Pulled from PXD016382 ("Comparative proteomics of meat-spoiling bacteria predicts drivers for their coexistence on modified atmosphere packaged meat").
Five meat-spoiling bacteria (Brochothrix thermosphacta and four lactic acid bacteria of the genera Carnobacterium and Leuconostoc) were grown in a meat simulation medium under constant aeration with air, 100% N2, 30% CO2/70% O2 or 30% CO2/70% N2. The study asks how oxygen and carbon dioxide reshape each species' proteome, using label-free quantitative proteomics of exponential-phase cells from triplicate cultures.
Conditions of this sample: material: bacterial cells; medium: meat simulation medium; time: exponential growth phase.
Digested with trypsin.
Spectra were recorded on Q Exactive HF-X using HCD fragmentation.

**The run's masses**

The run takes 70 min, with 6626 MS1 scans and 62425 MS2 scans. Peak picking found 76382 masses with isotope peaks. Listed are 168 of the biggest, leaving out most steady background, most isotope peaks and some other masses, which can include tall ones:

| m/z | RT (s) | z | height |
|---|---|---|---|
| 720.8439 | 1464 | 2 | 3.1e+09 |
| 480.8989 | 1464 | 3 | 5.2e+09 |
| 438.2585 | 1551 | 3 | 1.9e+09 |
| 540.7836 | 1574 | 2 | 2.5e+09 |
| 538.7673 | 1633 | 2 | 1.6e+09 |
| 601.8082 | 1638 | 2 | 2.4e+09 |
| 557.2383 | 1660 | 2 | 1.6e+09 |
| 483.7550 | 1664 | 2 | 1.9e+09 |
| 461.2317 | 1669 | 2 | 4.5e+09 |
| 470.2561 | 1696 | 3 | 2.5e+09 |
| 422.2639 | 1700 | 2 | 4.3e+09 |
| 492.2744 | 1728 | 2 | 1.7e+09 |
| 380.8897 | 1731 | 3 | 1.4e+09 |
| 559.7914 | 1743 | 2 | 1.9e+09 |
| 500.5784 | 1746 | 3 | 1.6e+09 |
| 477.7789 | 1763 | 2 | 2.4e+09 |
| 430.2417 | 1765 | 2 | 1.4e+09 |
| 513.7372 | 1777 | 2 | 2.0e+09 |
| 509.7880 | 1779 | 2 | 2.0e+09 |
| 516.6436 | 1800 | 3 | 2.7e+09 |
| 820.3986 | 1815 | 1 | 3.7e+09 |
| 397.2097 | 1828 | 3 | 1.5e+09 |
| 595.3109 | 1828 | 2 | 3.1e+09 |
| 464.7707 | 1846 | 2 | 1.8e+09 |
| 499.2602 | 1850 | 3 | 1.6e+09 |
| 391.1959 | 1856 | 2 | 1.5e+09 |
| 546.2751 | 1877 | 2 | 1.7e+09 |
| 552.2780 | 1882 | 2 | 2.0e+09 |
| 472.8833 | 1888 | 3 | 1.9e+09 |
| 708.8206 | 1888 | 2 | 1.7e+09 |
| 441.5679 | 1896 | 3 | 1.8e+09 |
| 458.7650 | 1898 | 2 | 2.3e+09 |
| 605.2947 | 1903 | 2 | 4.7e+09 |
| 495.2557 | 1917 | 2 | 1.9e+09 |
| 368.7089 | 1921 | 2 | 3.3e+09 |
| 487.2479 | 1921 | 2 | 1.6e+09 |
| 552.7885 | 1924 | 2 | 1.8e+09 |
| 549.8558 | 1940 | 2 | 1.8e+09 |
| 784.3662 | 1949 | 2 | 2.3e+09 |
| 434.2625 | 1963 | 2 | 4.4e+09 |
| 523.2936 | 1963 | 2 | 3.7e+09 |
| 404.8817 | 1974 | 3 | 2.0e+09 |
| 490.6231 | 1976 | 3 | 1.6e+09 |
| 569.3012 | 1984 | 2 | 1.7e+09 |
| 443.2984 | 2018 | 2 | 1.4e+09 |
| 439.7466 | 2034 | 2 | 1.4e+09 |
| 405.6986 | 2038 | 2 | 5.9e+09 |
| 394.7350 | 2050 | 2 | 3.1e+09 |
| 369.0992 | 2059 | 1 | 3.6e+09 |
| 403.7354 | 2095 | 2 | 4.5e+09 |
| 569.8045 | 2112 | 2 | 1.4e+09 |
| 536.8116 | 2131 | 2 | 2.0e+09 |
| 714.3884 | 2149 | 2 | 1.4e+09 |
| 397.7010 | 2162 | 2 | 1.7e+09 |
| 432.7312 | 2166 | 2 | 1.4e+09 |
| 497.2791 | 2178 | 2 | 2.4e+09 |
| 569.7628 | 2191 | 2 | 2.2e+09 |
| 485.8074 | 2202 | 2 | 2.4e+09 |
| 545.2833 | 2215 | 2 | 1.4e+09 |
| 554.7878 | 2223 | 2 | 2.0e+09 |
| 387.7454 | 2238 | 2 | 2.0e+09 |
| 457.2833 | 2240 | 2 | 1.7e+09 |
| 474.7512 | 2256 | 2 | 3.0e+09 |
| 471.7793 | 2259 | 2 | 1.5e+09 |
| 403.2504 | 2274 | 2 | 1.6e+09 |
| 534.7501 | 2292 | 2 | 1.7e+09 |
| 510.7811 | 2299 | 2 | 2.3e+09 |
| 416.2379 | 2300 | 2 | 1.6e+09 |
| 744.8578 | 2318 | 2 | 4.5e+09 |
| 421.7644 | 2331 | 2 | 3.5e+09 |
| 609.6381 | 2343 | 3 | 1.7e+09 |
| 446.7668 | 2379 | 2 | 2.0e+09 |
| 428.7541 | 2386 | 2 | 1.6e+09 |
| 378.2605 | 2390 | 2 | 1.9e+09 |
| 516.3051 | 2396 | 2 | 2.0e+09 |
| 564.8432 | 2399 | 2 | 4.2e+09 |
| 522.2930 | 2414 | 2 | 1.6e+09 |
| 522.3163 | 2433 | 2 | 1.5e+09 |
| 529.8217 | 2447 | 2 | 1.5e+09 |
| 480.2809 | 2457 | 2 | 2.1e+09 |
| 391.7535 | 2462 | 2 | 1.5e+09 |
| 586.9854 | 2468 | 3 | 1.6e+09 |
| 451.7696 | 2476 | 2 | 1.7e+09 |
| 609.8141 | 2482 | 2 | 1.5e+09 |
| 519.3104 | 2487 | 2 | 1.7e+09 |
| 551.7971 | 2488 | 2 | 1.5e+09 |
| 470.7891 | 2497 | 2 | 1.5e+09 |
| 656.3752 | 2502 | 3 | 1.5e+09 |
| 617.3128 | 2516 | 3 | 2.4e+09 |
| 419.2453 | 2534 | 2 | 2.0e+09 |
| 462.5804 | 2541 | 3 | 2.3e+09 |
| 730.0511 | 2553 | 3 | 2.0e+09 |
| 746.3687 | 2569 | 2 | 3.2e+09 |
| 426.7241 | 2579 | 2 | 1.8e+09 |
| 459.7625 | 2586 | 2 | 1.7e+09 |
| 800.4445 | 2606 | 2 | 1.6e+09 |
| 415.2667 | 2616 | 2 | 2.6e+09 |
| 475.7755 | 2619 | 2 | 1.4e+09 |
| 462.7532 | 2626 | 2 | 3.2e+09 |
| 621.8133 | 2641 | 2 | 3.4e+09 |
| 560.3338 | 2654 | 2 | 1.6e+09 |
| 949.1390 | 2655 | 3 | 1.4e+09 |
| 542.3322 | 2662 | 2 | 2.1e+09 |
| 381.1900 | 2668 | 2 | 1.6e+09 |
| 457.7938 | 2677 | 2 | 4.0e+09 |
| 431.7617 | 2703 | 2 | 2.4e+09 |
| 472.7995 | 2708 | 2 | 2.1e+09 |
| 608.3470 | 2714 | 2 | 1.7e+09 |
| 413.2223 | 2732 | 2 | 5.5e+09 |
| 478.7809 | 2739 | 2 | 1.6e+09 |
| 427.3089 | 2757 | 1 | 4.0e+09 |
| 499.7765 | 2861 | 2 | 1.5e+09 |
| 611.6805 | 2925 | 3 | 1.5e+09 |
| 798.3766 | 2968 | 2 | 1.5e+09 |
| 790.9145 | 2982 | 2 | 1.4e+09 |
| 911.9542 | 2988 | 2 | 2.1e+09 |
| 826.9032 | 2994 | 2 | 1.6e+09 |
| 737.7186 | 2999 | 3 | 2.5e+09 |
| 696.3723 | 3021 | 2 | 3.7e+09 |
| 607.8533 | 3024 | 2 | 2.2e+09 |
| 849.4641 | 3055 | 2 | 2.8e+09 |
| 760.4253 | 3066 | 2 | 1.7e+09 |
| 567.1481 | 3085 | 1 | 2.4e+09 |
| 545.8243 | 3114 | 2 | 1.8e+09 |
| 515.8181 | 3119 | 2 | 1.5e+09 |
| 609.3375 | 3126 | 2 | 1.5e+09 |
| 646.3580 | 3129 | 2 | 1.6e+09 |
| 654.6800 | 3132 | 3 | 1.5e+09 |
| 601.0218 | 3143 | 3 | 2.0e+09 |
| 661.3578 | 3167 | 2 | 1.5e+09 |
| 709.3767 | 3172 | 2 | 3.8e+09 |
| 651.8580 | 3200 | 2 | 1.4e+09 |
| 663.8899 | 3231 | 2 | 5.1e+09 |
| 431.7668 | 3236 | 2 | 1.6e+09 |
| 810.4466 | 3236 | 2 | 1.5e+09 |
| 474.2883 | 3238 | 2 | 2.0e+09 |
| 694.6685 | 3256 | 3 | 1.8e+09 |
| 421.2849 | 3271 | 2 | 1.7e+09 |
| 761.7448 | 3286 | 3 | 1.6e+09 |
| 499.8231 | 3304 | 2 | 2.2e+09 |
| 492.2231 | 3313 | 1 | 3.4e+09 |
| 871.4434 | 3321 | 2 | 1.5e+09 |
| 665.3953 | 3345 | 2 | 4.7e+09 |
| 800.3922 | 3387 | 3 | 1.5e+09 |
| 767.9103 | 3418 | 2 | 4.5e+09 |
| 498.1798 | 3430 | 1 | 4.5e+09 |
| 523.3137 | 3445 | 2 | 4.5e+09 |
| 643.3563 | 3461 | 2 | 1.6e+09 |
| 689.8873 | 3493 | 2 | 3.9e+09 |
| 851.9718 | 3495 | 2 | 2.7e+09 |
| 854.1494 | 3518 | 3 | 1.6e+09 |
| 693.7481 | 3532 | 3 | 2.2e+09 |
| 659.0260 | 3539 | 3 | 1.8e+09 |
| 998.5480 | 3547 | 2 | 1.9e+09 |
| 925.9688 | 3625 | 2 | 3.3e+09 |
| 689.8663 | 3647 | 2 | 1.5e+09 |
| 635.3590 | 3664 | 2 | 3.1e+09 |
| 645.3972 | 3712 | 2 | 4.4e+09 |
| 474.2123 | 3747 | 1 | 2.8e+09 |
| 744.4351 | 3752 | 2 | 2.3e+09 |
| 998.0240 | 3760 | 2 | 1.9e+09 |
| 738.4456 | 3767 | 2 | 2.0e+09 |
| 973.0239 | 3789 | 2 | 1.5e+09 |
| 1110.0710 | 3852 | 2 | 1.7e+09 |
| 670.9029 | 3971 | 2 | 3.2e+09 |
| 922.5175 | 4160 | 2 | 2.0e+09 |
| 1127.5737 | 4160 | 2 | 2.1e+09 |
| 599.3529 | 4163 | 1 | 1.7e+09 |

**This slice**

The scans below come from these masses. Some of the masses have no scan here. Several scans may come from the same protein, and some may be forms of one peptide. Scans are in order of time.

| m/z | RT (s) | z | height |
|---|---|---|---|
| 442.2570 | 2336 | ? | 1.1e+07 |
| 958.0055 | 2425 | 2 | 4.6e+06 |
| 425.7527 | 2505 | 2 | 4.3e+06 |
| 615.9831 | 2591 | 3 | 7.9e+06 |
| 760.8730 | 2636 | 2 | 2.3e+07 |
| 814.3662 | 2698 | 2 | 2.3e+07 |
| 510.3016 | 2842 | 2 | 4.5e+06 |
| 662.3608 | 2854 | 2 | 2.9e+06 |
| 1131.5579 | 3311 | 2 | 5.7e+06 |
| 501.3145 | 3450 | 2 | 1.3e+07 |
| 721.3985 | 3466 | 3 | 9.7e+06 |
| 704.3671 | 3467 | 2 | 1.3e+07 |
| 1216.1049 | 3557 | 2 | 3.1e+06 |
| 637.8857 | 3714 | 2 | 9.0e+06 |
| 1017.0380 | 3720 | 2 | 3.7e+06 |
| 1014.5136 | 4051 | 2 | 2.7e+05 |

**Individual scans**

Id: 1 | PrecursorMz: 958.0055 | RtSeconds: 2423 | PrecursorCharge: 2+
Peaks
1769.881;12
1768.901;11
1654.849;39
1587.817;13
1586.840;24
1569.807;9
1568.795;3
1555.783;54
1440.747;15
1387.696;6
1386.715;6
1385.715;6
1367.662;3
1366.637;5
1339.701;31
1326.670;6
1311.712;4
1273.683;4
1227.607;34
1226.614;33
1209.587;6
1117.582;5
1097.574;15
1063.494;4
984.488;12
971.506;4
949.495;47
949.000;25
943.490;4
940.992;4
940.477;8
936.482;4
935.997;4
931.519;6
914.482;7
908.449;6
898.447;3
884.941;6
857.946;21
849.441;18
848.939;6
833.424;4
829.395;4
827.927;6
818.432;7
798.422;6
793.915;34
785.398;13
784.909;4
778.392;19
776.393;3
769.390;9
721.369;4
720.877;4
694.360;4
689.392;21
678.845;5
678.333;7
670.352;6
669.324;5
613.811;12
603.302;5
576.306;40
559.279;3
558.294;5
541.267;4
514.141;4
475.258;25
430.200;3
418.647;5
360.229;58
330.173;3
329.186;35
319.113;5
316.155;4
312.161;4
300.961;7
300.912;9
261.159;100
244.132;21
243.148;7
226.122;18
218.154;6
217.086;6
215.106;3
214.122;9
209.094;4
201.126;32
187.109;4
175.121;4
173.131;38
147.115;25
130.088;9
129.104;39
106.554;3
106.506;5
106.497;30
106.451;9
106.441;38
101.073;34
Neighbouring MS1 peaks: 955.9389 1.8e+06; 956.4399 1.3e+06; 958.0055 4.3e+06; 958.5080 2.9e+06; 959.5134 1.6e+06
Proposed sequence: SIDIFIEIRADESAHAK
Est. probability: 70%
Annotation: 147.115 y1, 218.154 y2, 984.488 y9, 1097.574 y10, 1226.614 y11, 613.811 y11^2+, 1339.701 y12, 670.352 y12^2+, 857.946 y15^2+, 914.482 y16^2+, 201.126 b2, 316.155 b3, 576.306 b5, 689.392 b6, 818.432 b7, 931.519 b8, 1273.683 b11, 849.441 b15^2+, 1768.901 b16, 884.941 b16^2+, 129.104 y1-H2O, 130.088 y1-NH3, 1209.587 y11-NH3, 848.939 y15-H2O^2+, 558.294 b5-H2O, 1385.715 b12-NH3, 173.131 a2, 949.000 precursor-H2O^2+, 949.495 precursor-NH3^2+, 1227.607 y11 isotope, 1386.715 b12-NH3 isotope

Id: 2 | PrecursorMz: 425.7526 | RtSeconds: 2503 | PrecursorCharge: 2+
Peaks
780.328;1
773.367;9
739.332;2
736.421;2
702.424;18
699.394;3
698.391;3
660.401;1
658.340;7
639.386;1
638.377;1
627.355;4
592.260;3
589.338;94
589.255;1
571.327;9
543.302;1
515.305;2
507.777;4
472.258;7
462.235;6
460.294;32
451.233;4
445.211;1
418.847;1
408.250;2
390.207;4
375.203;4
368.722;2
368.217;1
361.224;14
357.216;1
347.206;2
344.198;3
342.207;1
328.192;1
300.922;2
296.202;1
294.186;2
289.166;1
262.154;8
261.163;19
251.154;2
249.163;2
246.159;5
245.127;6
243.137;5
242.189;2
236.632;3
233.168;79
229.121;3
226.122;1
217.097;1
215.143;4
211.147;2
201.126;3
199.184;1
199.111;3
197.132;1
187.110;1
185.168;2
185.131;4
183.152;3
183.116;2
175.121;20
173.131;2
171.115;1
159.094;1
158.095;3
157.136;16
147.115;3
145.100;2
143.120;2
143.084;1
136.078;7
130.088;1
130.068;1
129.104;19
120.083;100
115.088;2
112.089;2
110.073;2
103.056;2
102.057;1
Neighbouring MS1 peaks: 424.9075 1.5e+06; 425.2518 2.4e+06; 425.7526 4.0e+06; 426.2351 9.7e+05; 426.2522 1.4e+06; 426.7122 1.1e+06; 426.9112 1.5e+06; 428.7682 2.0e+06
Proposed sequence: FLEVVSR picked at isotope +1
Est. probability: 99%
Protein: YicC/YloC family endoribonuclease (RAK27_17130, A0AAW9K3I7)
Annotation: 175.121 y1, 262.154 y2, 361.224 y3, 460.294 y4, 589.338 y5, 702.424 y6, 261.163 b2, 390.207 b3, 158.095 y1-NH3, 245.127 y2-NH3, 344.198 y3-NH3, 571.327 y5-H2O, 233.168 a2, 187.110 VS internal, 201.126 EV-CO internal, 215.143 LE-CO internal, 229.121 EV internal, 243.137 LE internal, 328.192 EVV internal, 342.207 LEV internal, 102.057 Imm-E, 112.089 Imm-R-NH3, 120.083 Imm-F

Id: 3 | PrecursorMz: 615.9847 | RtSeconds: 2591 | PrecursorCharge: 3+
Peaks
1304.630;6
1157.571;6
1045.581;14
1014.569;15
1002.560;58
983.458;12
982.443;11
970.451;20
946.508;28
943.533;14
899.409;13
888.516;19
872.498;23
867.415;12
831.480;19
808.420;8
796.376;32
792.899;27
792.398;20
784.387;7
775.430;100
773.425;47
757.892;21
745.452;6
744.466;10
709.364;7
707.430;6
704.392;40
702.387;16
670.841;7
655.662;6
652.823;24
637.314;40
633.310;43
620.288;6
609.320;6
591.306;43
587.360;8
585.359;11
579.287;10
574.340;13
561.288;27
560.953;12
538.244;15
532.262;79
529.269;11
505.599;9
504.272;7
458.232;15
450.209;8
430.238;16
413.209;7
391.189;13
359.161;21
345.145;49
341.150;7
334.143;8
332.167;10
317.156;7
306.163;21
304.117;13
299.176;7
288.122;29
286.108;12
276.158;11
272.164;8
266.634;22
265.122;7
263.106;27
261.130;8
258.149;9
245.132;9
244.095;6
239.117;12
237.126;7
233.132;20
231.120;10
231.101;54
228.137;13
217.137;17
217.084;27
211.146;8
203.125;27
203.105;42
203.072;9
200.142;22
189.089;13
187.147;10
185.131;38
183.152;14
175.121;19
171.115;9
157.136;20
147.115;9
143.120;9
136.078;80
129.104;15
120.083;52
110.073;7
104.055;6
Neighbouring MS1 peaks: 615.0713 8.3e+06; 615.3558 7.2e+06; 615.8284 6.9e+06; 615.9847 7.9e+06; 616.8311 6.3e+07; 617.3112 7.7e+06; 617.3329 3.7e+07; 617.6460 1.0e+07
Proposed sequence: MVTPIFGEQEEPKGQR
Est. probability: 90%
Protein: VOC family protein (RAK27_09415, A0AAW9K6J8)
Annotation: 175.121 y1, 585.359 y5, 1157.571 y10, 579.287 y10^2+, 1304.630 y11, 652.823 y11^2+, 709.364 y12^2+, 757.892 y13^2+, 505.599 y13^3+, 808.420 y14^2+, 231.120 b2, 332.167 b3, 203.125 a2, 104.055 Imm-M, 120.083 Imm-F
Probable co-eluting peptide: LAVDSGIQTGLR [z=2] - 185.131 b2, 574.340 y5, 831.480 y8, 946.508 y9, 1045.581 y10

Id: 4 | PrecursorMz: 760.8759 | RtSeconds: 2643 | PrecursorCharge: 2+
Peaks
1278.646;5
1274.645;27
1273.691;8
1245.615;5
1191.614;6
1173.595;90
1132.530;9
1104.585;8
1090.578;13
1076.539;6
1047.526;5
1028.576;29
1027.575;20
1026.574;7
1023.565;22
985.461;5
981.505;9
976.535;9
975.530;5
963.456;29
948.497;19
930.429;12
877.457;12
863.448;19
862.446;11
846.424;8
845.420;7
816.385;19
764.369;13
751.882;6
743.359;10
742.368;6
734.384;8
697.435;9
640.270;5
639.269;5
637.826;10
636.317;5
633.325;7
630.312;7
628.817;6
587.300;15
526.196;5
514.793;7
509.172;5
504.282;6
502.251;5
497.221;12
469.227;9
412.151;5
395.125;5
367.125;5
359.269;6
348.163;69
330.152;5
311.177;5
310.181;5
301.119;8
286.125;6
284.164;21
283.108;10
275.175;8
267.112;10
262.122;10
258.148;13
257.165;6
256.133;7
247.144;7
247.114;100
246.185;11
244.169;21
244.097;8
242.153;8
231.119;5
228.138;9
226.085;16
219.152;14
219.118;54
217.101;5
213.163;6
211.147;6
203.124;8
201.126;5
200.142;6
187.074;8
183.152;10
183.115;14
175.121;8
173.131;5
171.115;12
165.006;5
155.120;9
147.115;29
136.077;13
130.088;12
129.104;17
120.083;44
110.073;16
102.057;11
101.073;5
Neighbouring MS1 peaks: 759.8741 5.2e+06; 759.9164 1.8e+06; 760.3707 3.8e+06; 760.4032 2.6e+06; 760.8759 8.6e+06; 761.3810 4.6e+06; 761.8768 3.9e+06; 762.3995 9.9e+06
Proposed sequence: M(ox)VTPIFGEQEEPK
Est. probability: 99%
Protein: VOC family protein (RAK27_09415, A0AAW9K6J8)
Annotation: 147.115 y1, 244.169 y2, 630.312 y5, 816.385 y7, 963.456 y8, 1076.539 y9, 1173.595 y10, 587.300 y10^2+, 1274.645 y11, 637.826 y11^2+, 247.114 b2, 348.163 b3, 129.104 y1-H2O, 130.088 y1-NH3, 628.817 y11-H2O^2+, 183.115 b2-CH4SO, 284.164 b3-CH4SO, 330.152 b3-H2O, 219.118 a2, 173.131 VT-CO internal, 183.152 PI-CO internal, 187.074 GE internal, 201.126 VT internal, 211.147 PI internal, 101.073 Imm-Q, 102.057 Imm-E, 120.083 Imm-F
Probable co-eluting peptide: ENGENIQDEMLVK [z=2] - 244.097 b2, 246.185 y2, 301.119 b3, 359.269 y3, 734.384 y6, 862.446 y7, 975.530 y8

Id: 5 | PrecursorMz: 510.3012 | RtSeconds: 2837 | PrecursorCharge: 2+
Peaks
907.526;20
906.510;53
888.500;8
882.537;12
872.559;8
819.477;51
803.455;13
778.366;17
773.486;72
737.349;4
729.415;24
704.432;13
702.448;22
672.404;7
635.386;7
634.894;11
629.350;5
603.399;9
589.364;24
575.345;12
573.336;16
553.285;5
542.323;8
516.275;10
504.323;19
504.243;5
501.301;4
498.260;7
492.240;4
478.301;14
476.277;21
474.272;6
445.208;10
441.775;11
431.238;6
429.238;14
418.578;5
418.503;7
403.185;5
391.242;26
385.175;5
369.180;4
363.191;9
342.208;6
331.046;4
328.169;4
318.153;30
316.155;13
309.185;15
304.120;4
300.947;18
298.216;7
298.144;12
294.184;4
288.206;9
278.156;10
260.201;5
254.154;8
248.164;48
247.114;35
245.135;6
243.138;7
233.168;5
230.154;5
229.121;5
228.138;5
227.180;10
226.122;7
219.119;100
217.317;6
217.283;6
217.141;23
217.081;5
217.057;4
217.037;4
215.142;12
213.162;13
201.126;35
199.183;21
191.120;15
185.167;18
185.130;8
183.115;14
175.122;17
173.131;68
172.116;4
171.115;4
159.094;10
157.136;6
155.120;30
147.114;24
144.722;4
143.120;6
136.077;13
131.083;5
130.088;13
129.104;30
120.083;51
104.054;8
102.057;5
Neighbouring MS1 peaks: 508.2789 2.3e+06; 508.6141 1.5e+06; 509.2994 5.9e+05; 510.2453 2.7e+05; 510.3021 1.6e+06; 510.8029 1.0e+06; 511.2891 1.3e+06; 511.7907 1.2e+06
Proposed sequence: LSDTVILMK
Est. probability: 99%
Protein: YicC/YloC family endoribonuclease (RAK27_17130, A0AAW9K3I7)
Annotation: 147.114 y1, 278.156 y2, 391.242 y3, 504.323 y4, 603.399 y5, 704.432 y6, 819.477 y7, 906.510 y8, 201.126 b2, 316.155 b3, 516.275 b5, 629.350 b6, 129.104 y1-H2O, 130.088 y1-NH3, 888.500 y8-H2O, 183.115 b2-H2O, 298.144 b3-H2O, 498.260 b5-H2O, 173.131 a2, 501.301 precursor-H2O^2+, 304.120 SDT internal, 403.185 SDTV internal, 429.238 DTVI internal, 104.054 Imm-M
Probable co-eluting peptide: M(ox)VAILLDTK [z=2] - 247.114 b2, 248.164 y2, 318.153 b3, 363.191 y3, 431.238 b4, 476.277 y4, 589.364 y5, 702.448 y6, 773.486 y7, 872.559 y8

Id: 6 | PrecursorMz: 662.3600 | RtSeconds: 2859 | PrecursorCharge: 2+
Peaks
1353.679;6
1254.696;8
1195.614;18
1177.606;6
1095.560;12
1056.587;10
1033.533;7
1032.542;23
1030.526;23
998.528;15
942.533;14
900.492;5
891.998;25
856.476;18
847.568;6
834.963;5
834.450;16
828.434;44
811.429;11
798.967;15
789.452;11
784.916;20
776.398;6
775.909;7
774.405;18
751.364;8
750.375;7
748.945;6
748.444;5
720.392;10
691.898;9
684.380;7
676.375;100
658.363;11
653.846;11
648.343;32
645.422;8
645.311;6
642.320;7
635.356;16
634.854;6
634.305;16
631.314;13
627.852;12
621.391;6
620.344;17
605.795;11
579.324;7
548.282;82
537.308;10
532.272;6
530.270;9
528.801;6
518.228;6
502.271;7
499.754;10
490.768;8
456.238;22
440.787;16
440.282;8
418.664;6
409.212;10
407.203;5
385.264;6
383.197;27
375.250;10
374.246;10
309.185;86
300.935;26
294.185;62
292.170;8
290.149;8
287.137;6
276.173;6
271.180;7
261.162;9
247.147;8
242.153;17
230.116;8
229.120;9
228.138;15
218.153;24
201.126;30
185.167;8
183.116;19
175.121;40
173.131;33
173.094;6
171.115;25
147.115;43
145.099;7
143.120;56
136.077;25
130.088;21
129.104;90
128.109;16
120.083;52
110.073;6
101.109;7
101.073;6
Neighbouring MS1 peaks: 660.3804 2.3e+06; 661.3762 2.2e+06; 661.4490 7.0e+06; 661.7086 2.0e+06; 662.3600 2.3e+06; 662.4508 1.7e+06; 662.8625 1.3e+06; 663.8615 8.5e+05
Proposed sequence: KYDQIPGLDFK
Est. probability: 99%
Protein: YicC/YloC family endoribonuclease (RAK27_17130, A0AAW9K3I7)
Annotation: 147.115 y1, 294.185 y2, 409.212 y3, 579.324 y5, 676.375 y6, 789.452 y7, 1032.542 y9, 1195.614 y10, 292.170 b2, 407.203 b3, 648.343 b5, 1030.526 b9, 1177.606 b10, 129.104 y1-H2O, 130.088 y1-NH3, 276.173 y2-H2O, 658.363 y6-H2O, 900.492 y8-NH3, 518.228 b4-NH3, 631.314 b5-NH3, 101.109 a1, 620.344 a5, 653.846 precursor-NH3^2+, 383.197 PGLD internal, 530.270 PGLDF internal, 101.073 Imm-Q, 120.083 Imm-F, 136.077 Imm-Y

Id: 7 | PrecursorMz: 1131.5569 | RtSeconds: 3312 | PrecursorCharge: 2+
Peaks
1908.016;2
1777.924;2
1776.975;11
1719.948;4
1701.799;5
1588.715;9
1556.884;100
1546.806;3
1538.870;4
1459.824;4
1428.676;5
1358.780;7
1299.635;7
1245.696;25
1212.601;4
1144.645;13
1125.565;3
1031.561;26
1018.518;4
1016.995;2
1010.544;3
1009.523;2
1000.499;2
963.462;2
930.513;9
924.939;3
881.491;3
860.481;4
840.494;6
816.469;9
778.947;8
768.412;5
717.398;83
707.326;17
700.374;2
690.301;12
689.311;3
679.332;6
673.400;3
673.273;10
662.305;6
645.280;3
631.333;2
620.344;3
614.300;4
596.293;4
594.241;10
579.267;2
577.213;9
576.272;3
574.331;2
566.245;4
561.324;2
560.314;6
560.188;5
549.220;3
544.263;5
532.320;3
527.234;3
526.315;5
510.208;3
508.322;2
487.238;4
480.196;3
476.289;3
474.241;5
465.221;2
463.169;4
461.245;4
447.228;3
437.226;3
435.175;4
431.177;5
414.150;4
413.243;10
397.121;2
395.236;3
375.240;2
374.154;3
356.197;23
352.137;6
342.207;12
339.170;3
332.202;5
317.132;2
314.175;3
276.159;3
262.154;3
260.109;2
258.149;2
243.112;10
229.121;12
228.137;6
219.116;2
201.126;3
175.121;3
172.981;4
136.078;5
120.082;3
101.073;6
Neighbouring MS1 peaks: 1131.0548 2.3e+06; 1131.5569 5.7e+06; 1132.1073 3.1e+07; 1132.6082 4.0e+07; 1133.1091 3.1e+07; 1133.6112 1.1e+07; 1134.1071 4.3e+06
Proposed sequence: VELAFLC(cam)ESSDELNQLHEK picked at isotope +1
Est. probability: 90%
Protein: VOC family protein (RAK27_09415, A0AAW9K6J8)
Annotation: 276.159 y2, 768.412 y6, 881.491 y7, 1010.544 y8, 1125.565 y9, 1212.601 y10, 1299.635 y11, 1428.676 y12, 1588.715 y13, 1701.799 y14, 924.939 y15^2+, 1016.995 y17^2+, 229.121 b2, 342.207 b3, 413.243 b4, 560.314 b5, 673.400 b6, 258.149 y2-H2O, 395.236 b4-H2O, 201.126 a2, 532.320 a5, 101.073 Imm-Q, 120.082 Imm-F

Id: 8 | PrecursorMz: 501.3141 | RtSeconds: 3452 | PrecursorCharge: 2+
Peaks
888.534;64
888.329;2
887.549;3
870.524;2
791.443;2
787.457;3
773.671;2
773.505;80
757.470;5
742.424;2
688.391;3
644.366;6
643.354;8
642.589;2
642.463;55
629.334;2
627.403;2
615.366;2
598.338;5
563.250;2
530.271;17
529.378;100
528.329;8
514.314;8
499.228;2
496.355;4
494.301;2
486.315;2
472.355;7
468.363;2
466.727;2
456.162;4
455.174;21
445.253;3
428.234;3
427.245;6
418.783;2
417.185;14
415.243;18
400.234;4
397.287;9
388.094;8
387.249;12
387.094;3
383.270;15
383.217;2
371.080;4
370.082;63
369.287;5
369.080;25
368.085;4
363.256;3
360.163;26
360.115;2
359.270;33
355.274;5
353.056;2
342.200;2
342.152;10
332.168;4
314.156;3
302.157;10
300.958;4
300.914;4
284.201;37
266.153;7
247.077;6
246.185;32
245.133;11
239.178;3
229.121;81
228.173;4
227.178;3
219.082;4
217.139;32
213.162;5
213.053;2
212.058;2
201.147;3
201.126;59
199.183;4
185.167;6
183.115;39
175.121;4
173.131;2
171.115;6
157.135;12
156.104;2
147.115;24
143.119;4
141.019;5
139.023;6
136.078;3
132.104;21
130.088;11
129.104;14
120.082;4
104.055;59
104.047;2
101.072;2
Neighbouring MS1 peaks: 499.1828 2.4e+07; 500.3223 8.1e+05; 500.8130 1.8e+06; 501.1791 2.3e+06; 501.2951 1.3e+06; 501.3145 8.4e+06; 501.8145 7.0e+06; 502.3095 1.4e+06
Proposed sequence: LDMIGIIVK
Est. probability: 99%
Protein: VOC family protein (RAK27_09415, A0AAW9K6J8)
Annotation: 147.115 y1, 246.185 y2, 359.270 y3, 472.355 y4, 529.378 y5, 642.463 y6, 773.505 y7, 888.534 y8, 229.121 b2, 360.163 b3, 530.271 b5, 643.354 b6, 129.104 y1-H2O, 130.088 y1-NH3, 228.173 y2-H2O, 870.524 y8-H2O, 342.152 b3-H2O, 201.126 a2, 332.168 a3, 143.119 IG-CO internal, 171.115 IG internal, 185.167 IV-CO internal, 199.183 II-CO internal, 213.162 IV internal, 217.139 MI-CO internal, 219.082 DM-CO internal, 227.178 II internal, 245.133 MI internal, 247.077 DM internal, 284.201 IGI internal, 302.157 MIG internal, 383.270 GIIV internal, 397.287 IGII internal, 415.243 MIGI internal, 417.185 DMIG internal, 104.055 Imm-M

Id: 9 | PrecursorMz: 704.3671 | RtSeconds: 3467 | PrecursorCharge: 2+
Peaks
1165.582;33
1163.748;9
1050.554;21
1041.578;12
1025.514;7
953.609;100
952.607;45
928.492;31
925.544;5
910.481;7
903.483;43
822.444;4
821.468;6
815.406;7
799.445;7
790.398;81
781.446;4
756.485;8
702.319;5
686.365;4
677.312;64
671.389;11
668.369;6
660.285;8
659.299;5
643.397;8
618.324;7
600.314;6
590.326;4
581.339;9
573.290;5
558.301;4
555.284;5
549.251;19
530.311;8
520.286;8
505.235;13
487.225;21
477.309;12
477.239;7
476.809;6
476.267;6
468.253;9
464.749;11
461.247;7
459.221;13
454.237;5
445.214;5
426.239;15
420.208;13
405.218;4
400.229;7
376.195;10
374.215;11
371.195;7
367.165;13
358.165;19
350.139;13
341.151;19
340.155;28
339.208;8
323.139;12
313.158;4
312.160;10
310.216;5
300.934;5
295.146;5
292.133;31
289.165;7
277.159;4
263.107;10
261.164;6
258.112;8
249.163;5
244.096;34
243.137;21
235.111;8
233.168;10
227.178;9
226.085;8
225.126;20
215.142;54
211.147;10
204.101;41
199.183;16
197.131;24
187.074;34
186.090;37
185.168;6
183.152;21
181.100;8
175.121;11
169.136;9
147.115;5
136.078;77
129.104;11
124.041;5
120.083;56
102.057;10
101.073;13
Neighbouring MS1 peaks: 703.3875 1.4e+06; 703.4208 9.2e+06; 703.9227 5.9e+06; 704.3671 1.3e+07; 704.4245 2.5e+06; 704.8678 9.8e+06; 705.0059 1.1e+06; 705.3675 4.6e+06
Proposed sequence: ELDFLIQEMNR
Est. probability: 90%
Protein: YicC/YloC family endoribonuclease (RAK27_17130, A0AAW9K3I7)
Annotation: 175.121 y1, 289.165 y2, 420.208 y3, 549.251 y4, 677.312 y5, 790.398 y6, 903.483 y7, 1050.554 y8, 1165.582 y9, 243.137 b2, 358.165 b3, 505.235 b4, 618.324 b5, 659.299 y5-H2O, 660.285 y5-NH3, 225.126 b2-H2O, 340.155 b3-H2O, 487.225 b4-H2O, 600.314 b5-H2O, 102.057 a1, 215.142 a2, 477.239 a4, 590.326 a5, 371.195 IQE internal, 376.195 LDF internal, 101.073 Imm-Q, 120.083 Imm-F
Probable co-eluting peptide: ENPLPVILAGVQR [z=2] - 244.096 b2, 341.151 b3, 454.237 b4, 530.311 y5, 643.397 y6, 756.485 y7, 952.607 y9

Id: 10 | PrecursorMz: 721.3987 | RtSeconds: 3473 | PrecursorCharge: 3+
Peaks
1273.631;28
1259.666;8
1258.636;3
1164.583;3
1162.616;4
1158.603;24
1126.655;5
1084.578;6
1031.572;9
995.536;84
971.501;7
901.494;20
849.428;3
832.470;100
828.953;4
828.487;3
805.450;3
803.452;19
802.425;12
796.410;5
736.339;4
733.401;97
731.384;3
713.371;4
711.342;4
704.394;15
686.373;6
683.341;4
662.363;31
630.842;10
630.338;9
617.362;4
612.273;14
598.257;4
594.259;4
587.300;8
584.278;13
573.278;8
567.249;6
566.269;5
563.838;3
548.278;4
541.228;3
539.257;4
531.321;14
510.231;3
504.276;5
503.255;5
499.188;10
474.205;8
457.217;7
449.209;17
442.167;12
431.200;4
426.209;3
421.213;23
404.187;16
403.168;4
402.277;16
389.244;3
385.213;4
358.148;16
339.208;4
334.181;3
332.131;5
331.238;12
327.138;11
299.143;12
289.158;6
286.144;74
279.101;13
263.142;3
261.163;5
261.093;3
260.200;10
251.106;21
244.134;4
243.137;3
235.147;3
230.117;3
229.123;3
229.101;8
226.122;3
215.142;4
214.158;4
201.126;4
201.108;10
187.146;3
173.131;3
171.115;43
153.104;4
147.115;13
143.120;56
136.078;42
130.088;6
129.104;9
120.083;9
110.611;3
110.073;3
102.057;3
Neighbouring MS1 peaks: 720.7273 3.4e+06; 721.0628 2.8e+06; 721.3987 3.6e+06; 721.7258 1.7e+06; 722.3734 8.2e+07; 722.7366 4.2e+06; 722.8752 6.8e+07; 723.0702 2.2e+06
Proposed sequence: KTQLMEAVPMEVVSIDLEK picked at isotope +2
Est. probability: 90%
Protein: Zinc metalloprotease (rseP, A0AAW9JS65)
Annotation: 147.115 y1, 389.244 y3, 504.276 y4, 617.362 y5, 704.394 y6, 803.452 y7, 1031.572 y9, 1162.616 y10, 1259.666 y11, 630.338 y11^2+, 731.384 b6, 802.425 b7, 901.494 b8, 1258.636 b11, 828.953 b15^2+, 129.104 y1-H2O, 130.088 y1-NH3, 686.373 y6-H2O, 713.371 b6-H2O, 102.057 Imm-E, 630.842 y11^2+ isotope

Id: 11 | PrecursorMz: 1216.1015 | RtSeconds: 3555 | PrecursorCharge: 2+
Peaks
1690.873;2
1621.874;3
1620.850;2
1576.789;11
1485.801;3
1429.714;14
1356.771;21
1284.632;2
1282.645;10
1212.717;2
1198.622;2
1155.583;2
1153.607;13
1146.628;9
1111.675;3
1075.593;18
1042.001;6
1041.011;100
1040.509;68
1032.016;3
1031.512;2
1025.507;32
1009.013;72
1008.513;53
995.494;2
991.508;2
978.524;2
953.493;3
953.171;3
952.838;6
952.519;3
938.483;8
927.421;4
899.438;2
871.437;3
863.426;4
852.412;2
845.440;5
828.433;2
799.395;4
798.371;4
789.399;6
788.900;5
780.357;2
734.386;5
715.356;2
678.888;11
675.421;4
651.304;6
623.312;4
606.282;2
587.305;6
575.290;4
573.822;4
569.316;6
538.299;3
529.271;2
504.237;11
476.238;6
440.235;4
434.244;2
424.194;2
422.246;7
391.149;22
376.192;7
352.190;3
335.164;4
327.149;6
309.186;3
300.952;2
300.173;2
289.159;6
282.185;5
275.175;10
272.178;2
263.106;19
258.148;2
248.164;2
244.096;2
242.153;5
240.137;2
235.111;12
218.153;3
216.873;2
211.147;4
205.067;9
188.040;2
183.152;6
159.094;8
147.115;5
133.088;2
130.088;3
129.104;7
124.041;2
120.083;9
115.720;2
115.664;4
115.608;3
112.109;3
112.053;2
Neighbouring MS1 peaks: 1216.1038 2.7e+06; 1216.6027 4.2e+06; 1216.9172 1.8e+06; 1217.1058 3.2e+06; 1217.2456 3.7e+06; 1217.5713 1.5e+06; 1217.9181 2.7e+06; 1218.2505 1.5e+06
Proposed sequence: unknown

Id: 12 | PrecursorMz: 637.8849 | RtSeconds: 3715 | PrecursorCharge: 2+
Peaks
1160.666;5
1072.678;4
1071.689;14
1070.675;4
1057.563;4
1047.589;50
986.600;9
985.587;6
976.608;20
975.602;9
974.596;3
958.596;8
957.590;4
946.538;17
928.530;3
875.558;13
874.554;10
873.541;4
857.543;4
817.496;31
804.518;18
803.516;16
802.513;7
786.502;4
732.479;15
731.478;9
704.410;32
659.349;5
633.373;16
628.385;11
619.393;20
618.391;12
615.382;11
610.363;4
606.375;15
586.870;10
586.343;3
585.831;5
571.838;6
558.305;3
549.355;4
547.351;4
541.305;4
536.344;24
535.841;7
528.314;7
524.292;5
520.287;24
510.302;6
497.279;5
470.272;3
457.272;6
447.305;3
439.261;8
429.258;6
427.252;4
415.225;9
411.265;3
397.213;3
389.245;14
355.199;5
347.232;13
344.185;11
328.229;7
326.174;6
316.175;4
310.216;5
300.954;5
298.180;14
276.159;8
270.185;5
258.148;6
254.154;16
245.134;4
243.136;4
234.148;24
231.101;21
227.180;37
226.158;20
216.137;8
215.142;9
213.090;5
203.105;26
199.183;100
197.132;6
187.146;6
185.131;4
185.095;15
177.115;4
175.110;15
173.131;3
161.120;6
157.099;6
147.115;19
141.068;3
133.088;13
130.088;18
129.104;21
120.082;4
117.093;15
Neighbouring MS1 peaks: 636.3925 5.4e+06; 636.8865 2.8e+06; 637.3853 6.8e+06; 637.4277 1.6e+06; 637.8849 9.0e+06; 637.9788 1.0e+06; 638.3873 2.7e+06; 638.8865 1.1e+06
Proposed sequence: LLTELAIMLEK picked at isotope +1
Est. probability: 99%
Protein: YicC/YloC family endoribonuclease (RAK27_17130, A0AAW9K3I7)
Annotation: 147.115 y1, 276.159 y2, 389.245 y3, 520.287 y4, 633.373 y5, 704.410 y6, 817.496 y7, 946.538 y8, 1047.589 y9, 1160.666 y10, 227.180 b2, 328.229 b3, 457.272 b4, 129.104 y1-H2O, 130.088 y1-NH3, 258.148 y2-H2O, 928.530 y8-H2O, 571.838 y10-H2O^2+, 310.216 b3-H2O, 439.261 b4-H2O, 199.183 a2, 316.175 AIM internal, 326.174 LTE-H2O internal, 344.185 LTE internal, 415.225 TELA internal, 429.258 LAIM internal

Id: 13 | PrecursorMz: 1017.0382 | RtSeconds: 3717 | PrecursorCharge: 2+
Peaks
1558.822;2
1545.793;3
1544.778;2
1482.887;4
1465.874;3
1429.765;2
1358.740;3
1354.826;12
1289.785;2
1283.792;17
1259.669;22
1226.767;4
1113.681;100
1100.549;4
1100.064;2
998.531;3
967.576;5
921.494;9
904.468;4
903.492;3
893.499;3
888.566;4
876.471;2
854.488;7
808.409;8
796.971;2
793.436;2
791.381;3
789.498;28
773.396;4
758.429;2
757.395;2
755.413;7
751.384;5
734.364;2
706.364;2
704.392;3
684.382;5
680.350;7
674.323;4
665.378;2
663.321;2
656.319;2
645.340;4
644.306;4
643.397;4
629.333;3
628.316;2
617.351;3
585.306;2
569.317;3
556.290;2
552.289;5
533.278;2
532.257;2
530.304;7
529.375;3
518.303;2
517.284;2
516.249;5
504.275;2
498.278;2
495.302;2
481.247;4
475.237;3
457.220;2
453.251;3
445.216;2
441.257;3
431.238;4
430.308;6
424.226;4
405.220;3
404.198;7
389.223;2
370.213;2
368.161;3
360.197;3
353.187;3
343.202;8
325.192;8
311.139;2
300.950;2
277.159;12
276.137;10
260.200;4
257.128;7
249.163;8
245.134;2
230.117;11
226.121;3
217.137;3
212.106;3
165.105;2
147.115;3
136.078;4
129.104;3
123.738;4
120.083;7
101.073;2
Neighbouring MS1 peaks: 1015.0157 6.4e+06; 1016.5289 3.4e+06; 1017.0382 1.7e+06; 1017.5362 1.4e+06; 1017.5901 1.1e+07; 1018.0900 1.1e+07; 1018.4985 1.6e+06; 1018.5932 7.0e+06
Proposed sequence: TQLMEAVPMEVVSIDLEK picked at isotope +1
Est. probability: 98%
Protein: Zinc metalloprotease (rseP, A0AAW9JS65)
Annotation: 147.115 y1, 504.275 y4, 704.392 y6, 1259.669 y11, 1358.740 y12, 1429.765 y13, 1558.822 y14, 230.117 b2, 343.202 b3, 674.323 b6, 773.396 b7, 129.104 y1-H2O, 212.106 b2-H2O, 325.192 b3-H2O, 457.220 b4-NH3, 656.319 b6-H2O, 101.073 Imm-Q

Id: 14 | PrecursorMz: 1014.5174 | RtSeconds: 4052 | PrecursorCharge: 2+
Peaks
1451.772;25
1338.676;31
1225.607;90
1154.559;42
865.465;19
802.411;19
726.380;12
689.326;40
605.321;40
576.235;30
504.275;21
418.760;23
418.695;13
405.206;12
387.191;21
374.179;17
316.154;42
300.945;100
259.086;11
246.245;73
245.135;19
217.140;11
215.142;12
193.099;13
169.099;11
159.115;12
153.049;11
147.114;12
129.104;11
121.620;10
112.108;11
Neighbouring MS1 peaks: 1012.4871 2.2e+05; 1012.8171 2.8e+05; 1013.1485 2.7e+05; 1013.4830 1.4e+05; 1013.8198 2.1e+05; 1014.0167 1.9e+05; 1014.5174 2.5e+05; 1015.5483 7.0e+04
Proposed sequence: SDLMELIASSDFLTVEEK picked at isotope +1
Est. probability: 99%
Protein: YicC/YloC family endoribonuclease (RAK27_17130, A0AAW9K3I7)
Annotation: 147.114 y1, 405.206 y3, 504.275 y4, 605.321 y5, 865.465 y7, 1154.559 y10, 1225.607 y11, 1338.676 y12, 1451.772 y13, 726.380 y13^2+, 316.154 b3, 576.235 b5, 689.326 b6, 802.411 b7, 129.104 y1-H2O, 387.191 y3-H2O, 215.142 LT internal, 217.140 LM-CO internal, 245.135 LM internal, 374.179 LME internal

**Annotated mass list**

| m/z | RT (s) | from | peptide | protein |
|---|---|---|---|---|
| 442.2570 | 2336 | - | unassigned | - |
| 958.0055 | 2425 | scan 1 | SIDIFIEIRADESAHAK (uncertain) | - |
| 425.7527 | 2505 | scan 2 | FLEVVSR picked at isotope +1 | YicC/YloC family endoribonuclease (A0AAW9K3I7) |
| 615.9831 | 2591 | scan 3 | MVTPIFGEQEEPKGQR | VOC family protein (A0AAW9K6J8) |
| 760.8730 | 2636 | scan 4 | M(ox)VTPIFGEQEEPK | VOC family protein (A0AAW9K6J8) |
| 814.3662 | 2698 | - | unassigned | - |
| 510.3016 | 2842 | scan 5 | LSDTVILMK | YicC/YloC family endoribonuclease (A0AAW9K3I7) |
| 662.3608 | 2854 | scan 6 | KYDQIPGLDFK | YicC/YloC family endoribonuclease (A0AAW9K3I7) |
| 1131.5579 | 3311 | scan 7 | VELAFLC(cam)ESSDELNQLHEK picked at isotope +1 | VOC family protein (A0AAW9K6J8) |
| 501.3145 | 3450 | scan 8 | LDMIGIIVK | VOC family protein (A0AAW9K6J8) |
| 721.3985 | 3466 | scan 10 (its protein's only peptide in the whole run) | KTQLMEAVPMEVVSIDLEK picked at isotope +2 | rseP (rests on one peptide) |
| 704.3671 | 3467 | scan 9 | ELDFLIQEMNR | YicC/YloC family endoribonuclease (A0AAW9K3I7) |
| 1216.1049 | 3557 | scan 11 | unassigned | - |
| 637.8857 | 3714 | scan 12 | LLTELAIMLEK picked at isotope +1 | YicC/YloC family endoribonuclease (A0AAW9K3I7) |
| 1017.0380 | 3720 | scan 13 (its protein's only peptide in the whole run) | TQLMEAVPMEVVSIDLEK picked at isotope +1 | rseP (rests on one peptide) |
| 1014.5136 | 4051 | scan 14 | SDLMELIASSDFLTVEEK picked at isotope +1 | YicC/YloC family endoribonuclease (A0AAW9K3I7) |

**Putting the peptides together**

- Scans 2, 5, 6, 9, 12 and 14: 6 peptides of YicC/YloC family endoribonuclease (RAK27_17130, A0AAW9K3I7). These scans cover residues 30-36, 97-125, 208-218, 248-258 and 272-280 of its 294 residues.
- Scans 3, 4, 7 and 8: 4 peptides of VOC family protein (RAK27_09415, A0AAW9K6J8). These scans cover residues 3-11 and 53-87 of its 126 residues.
- Scans 10 and 13: 2 peptides of Zinc metalloprotease (rseP, A0AAW9JS65). These scans cover residues 102-120 of its 423 residues.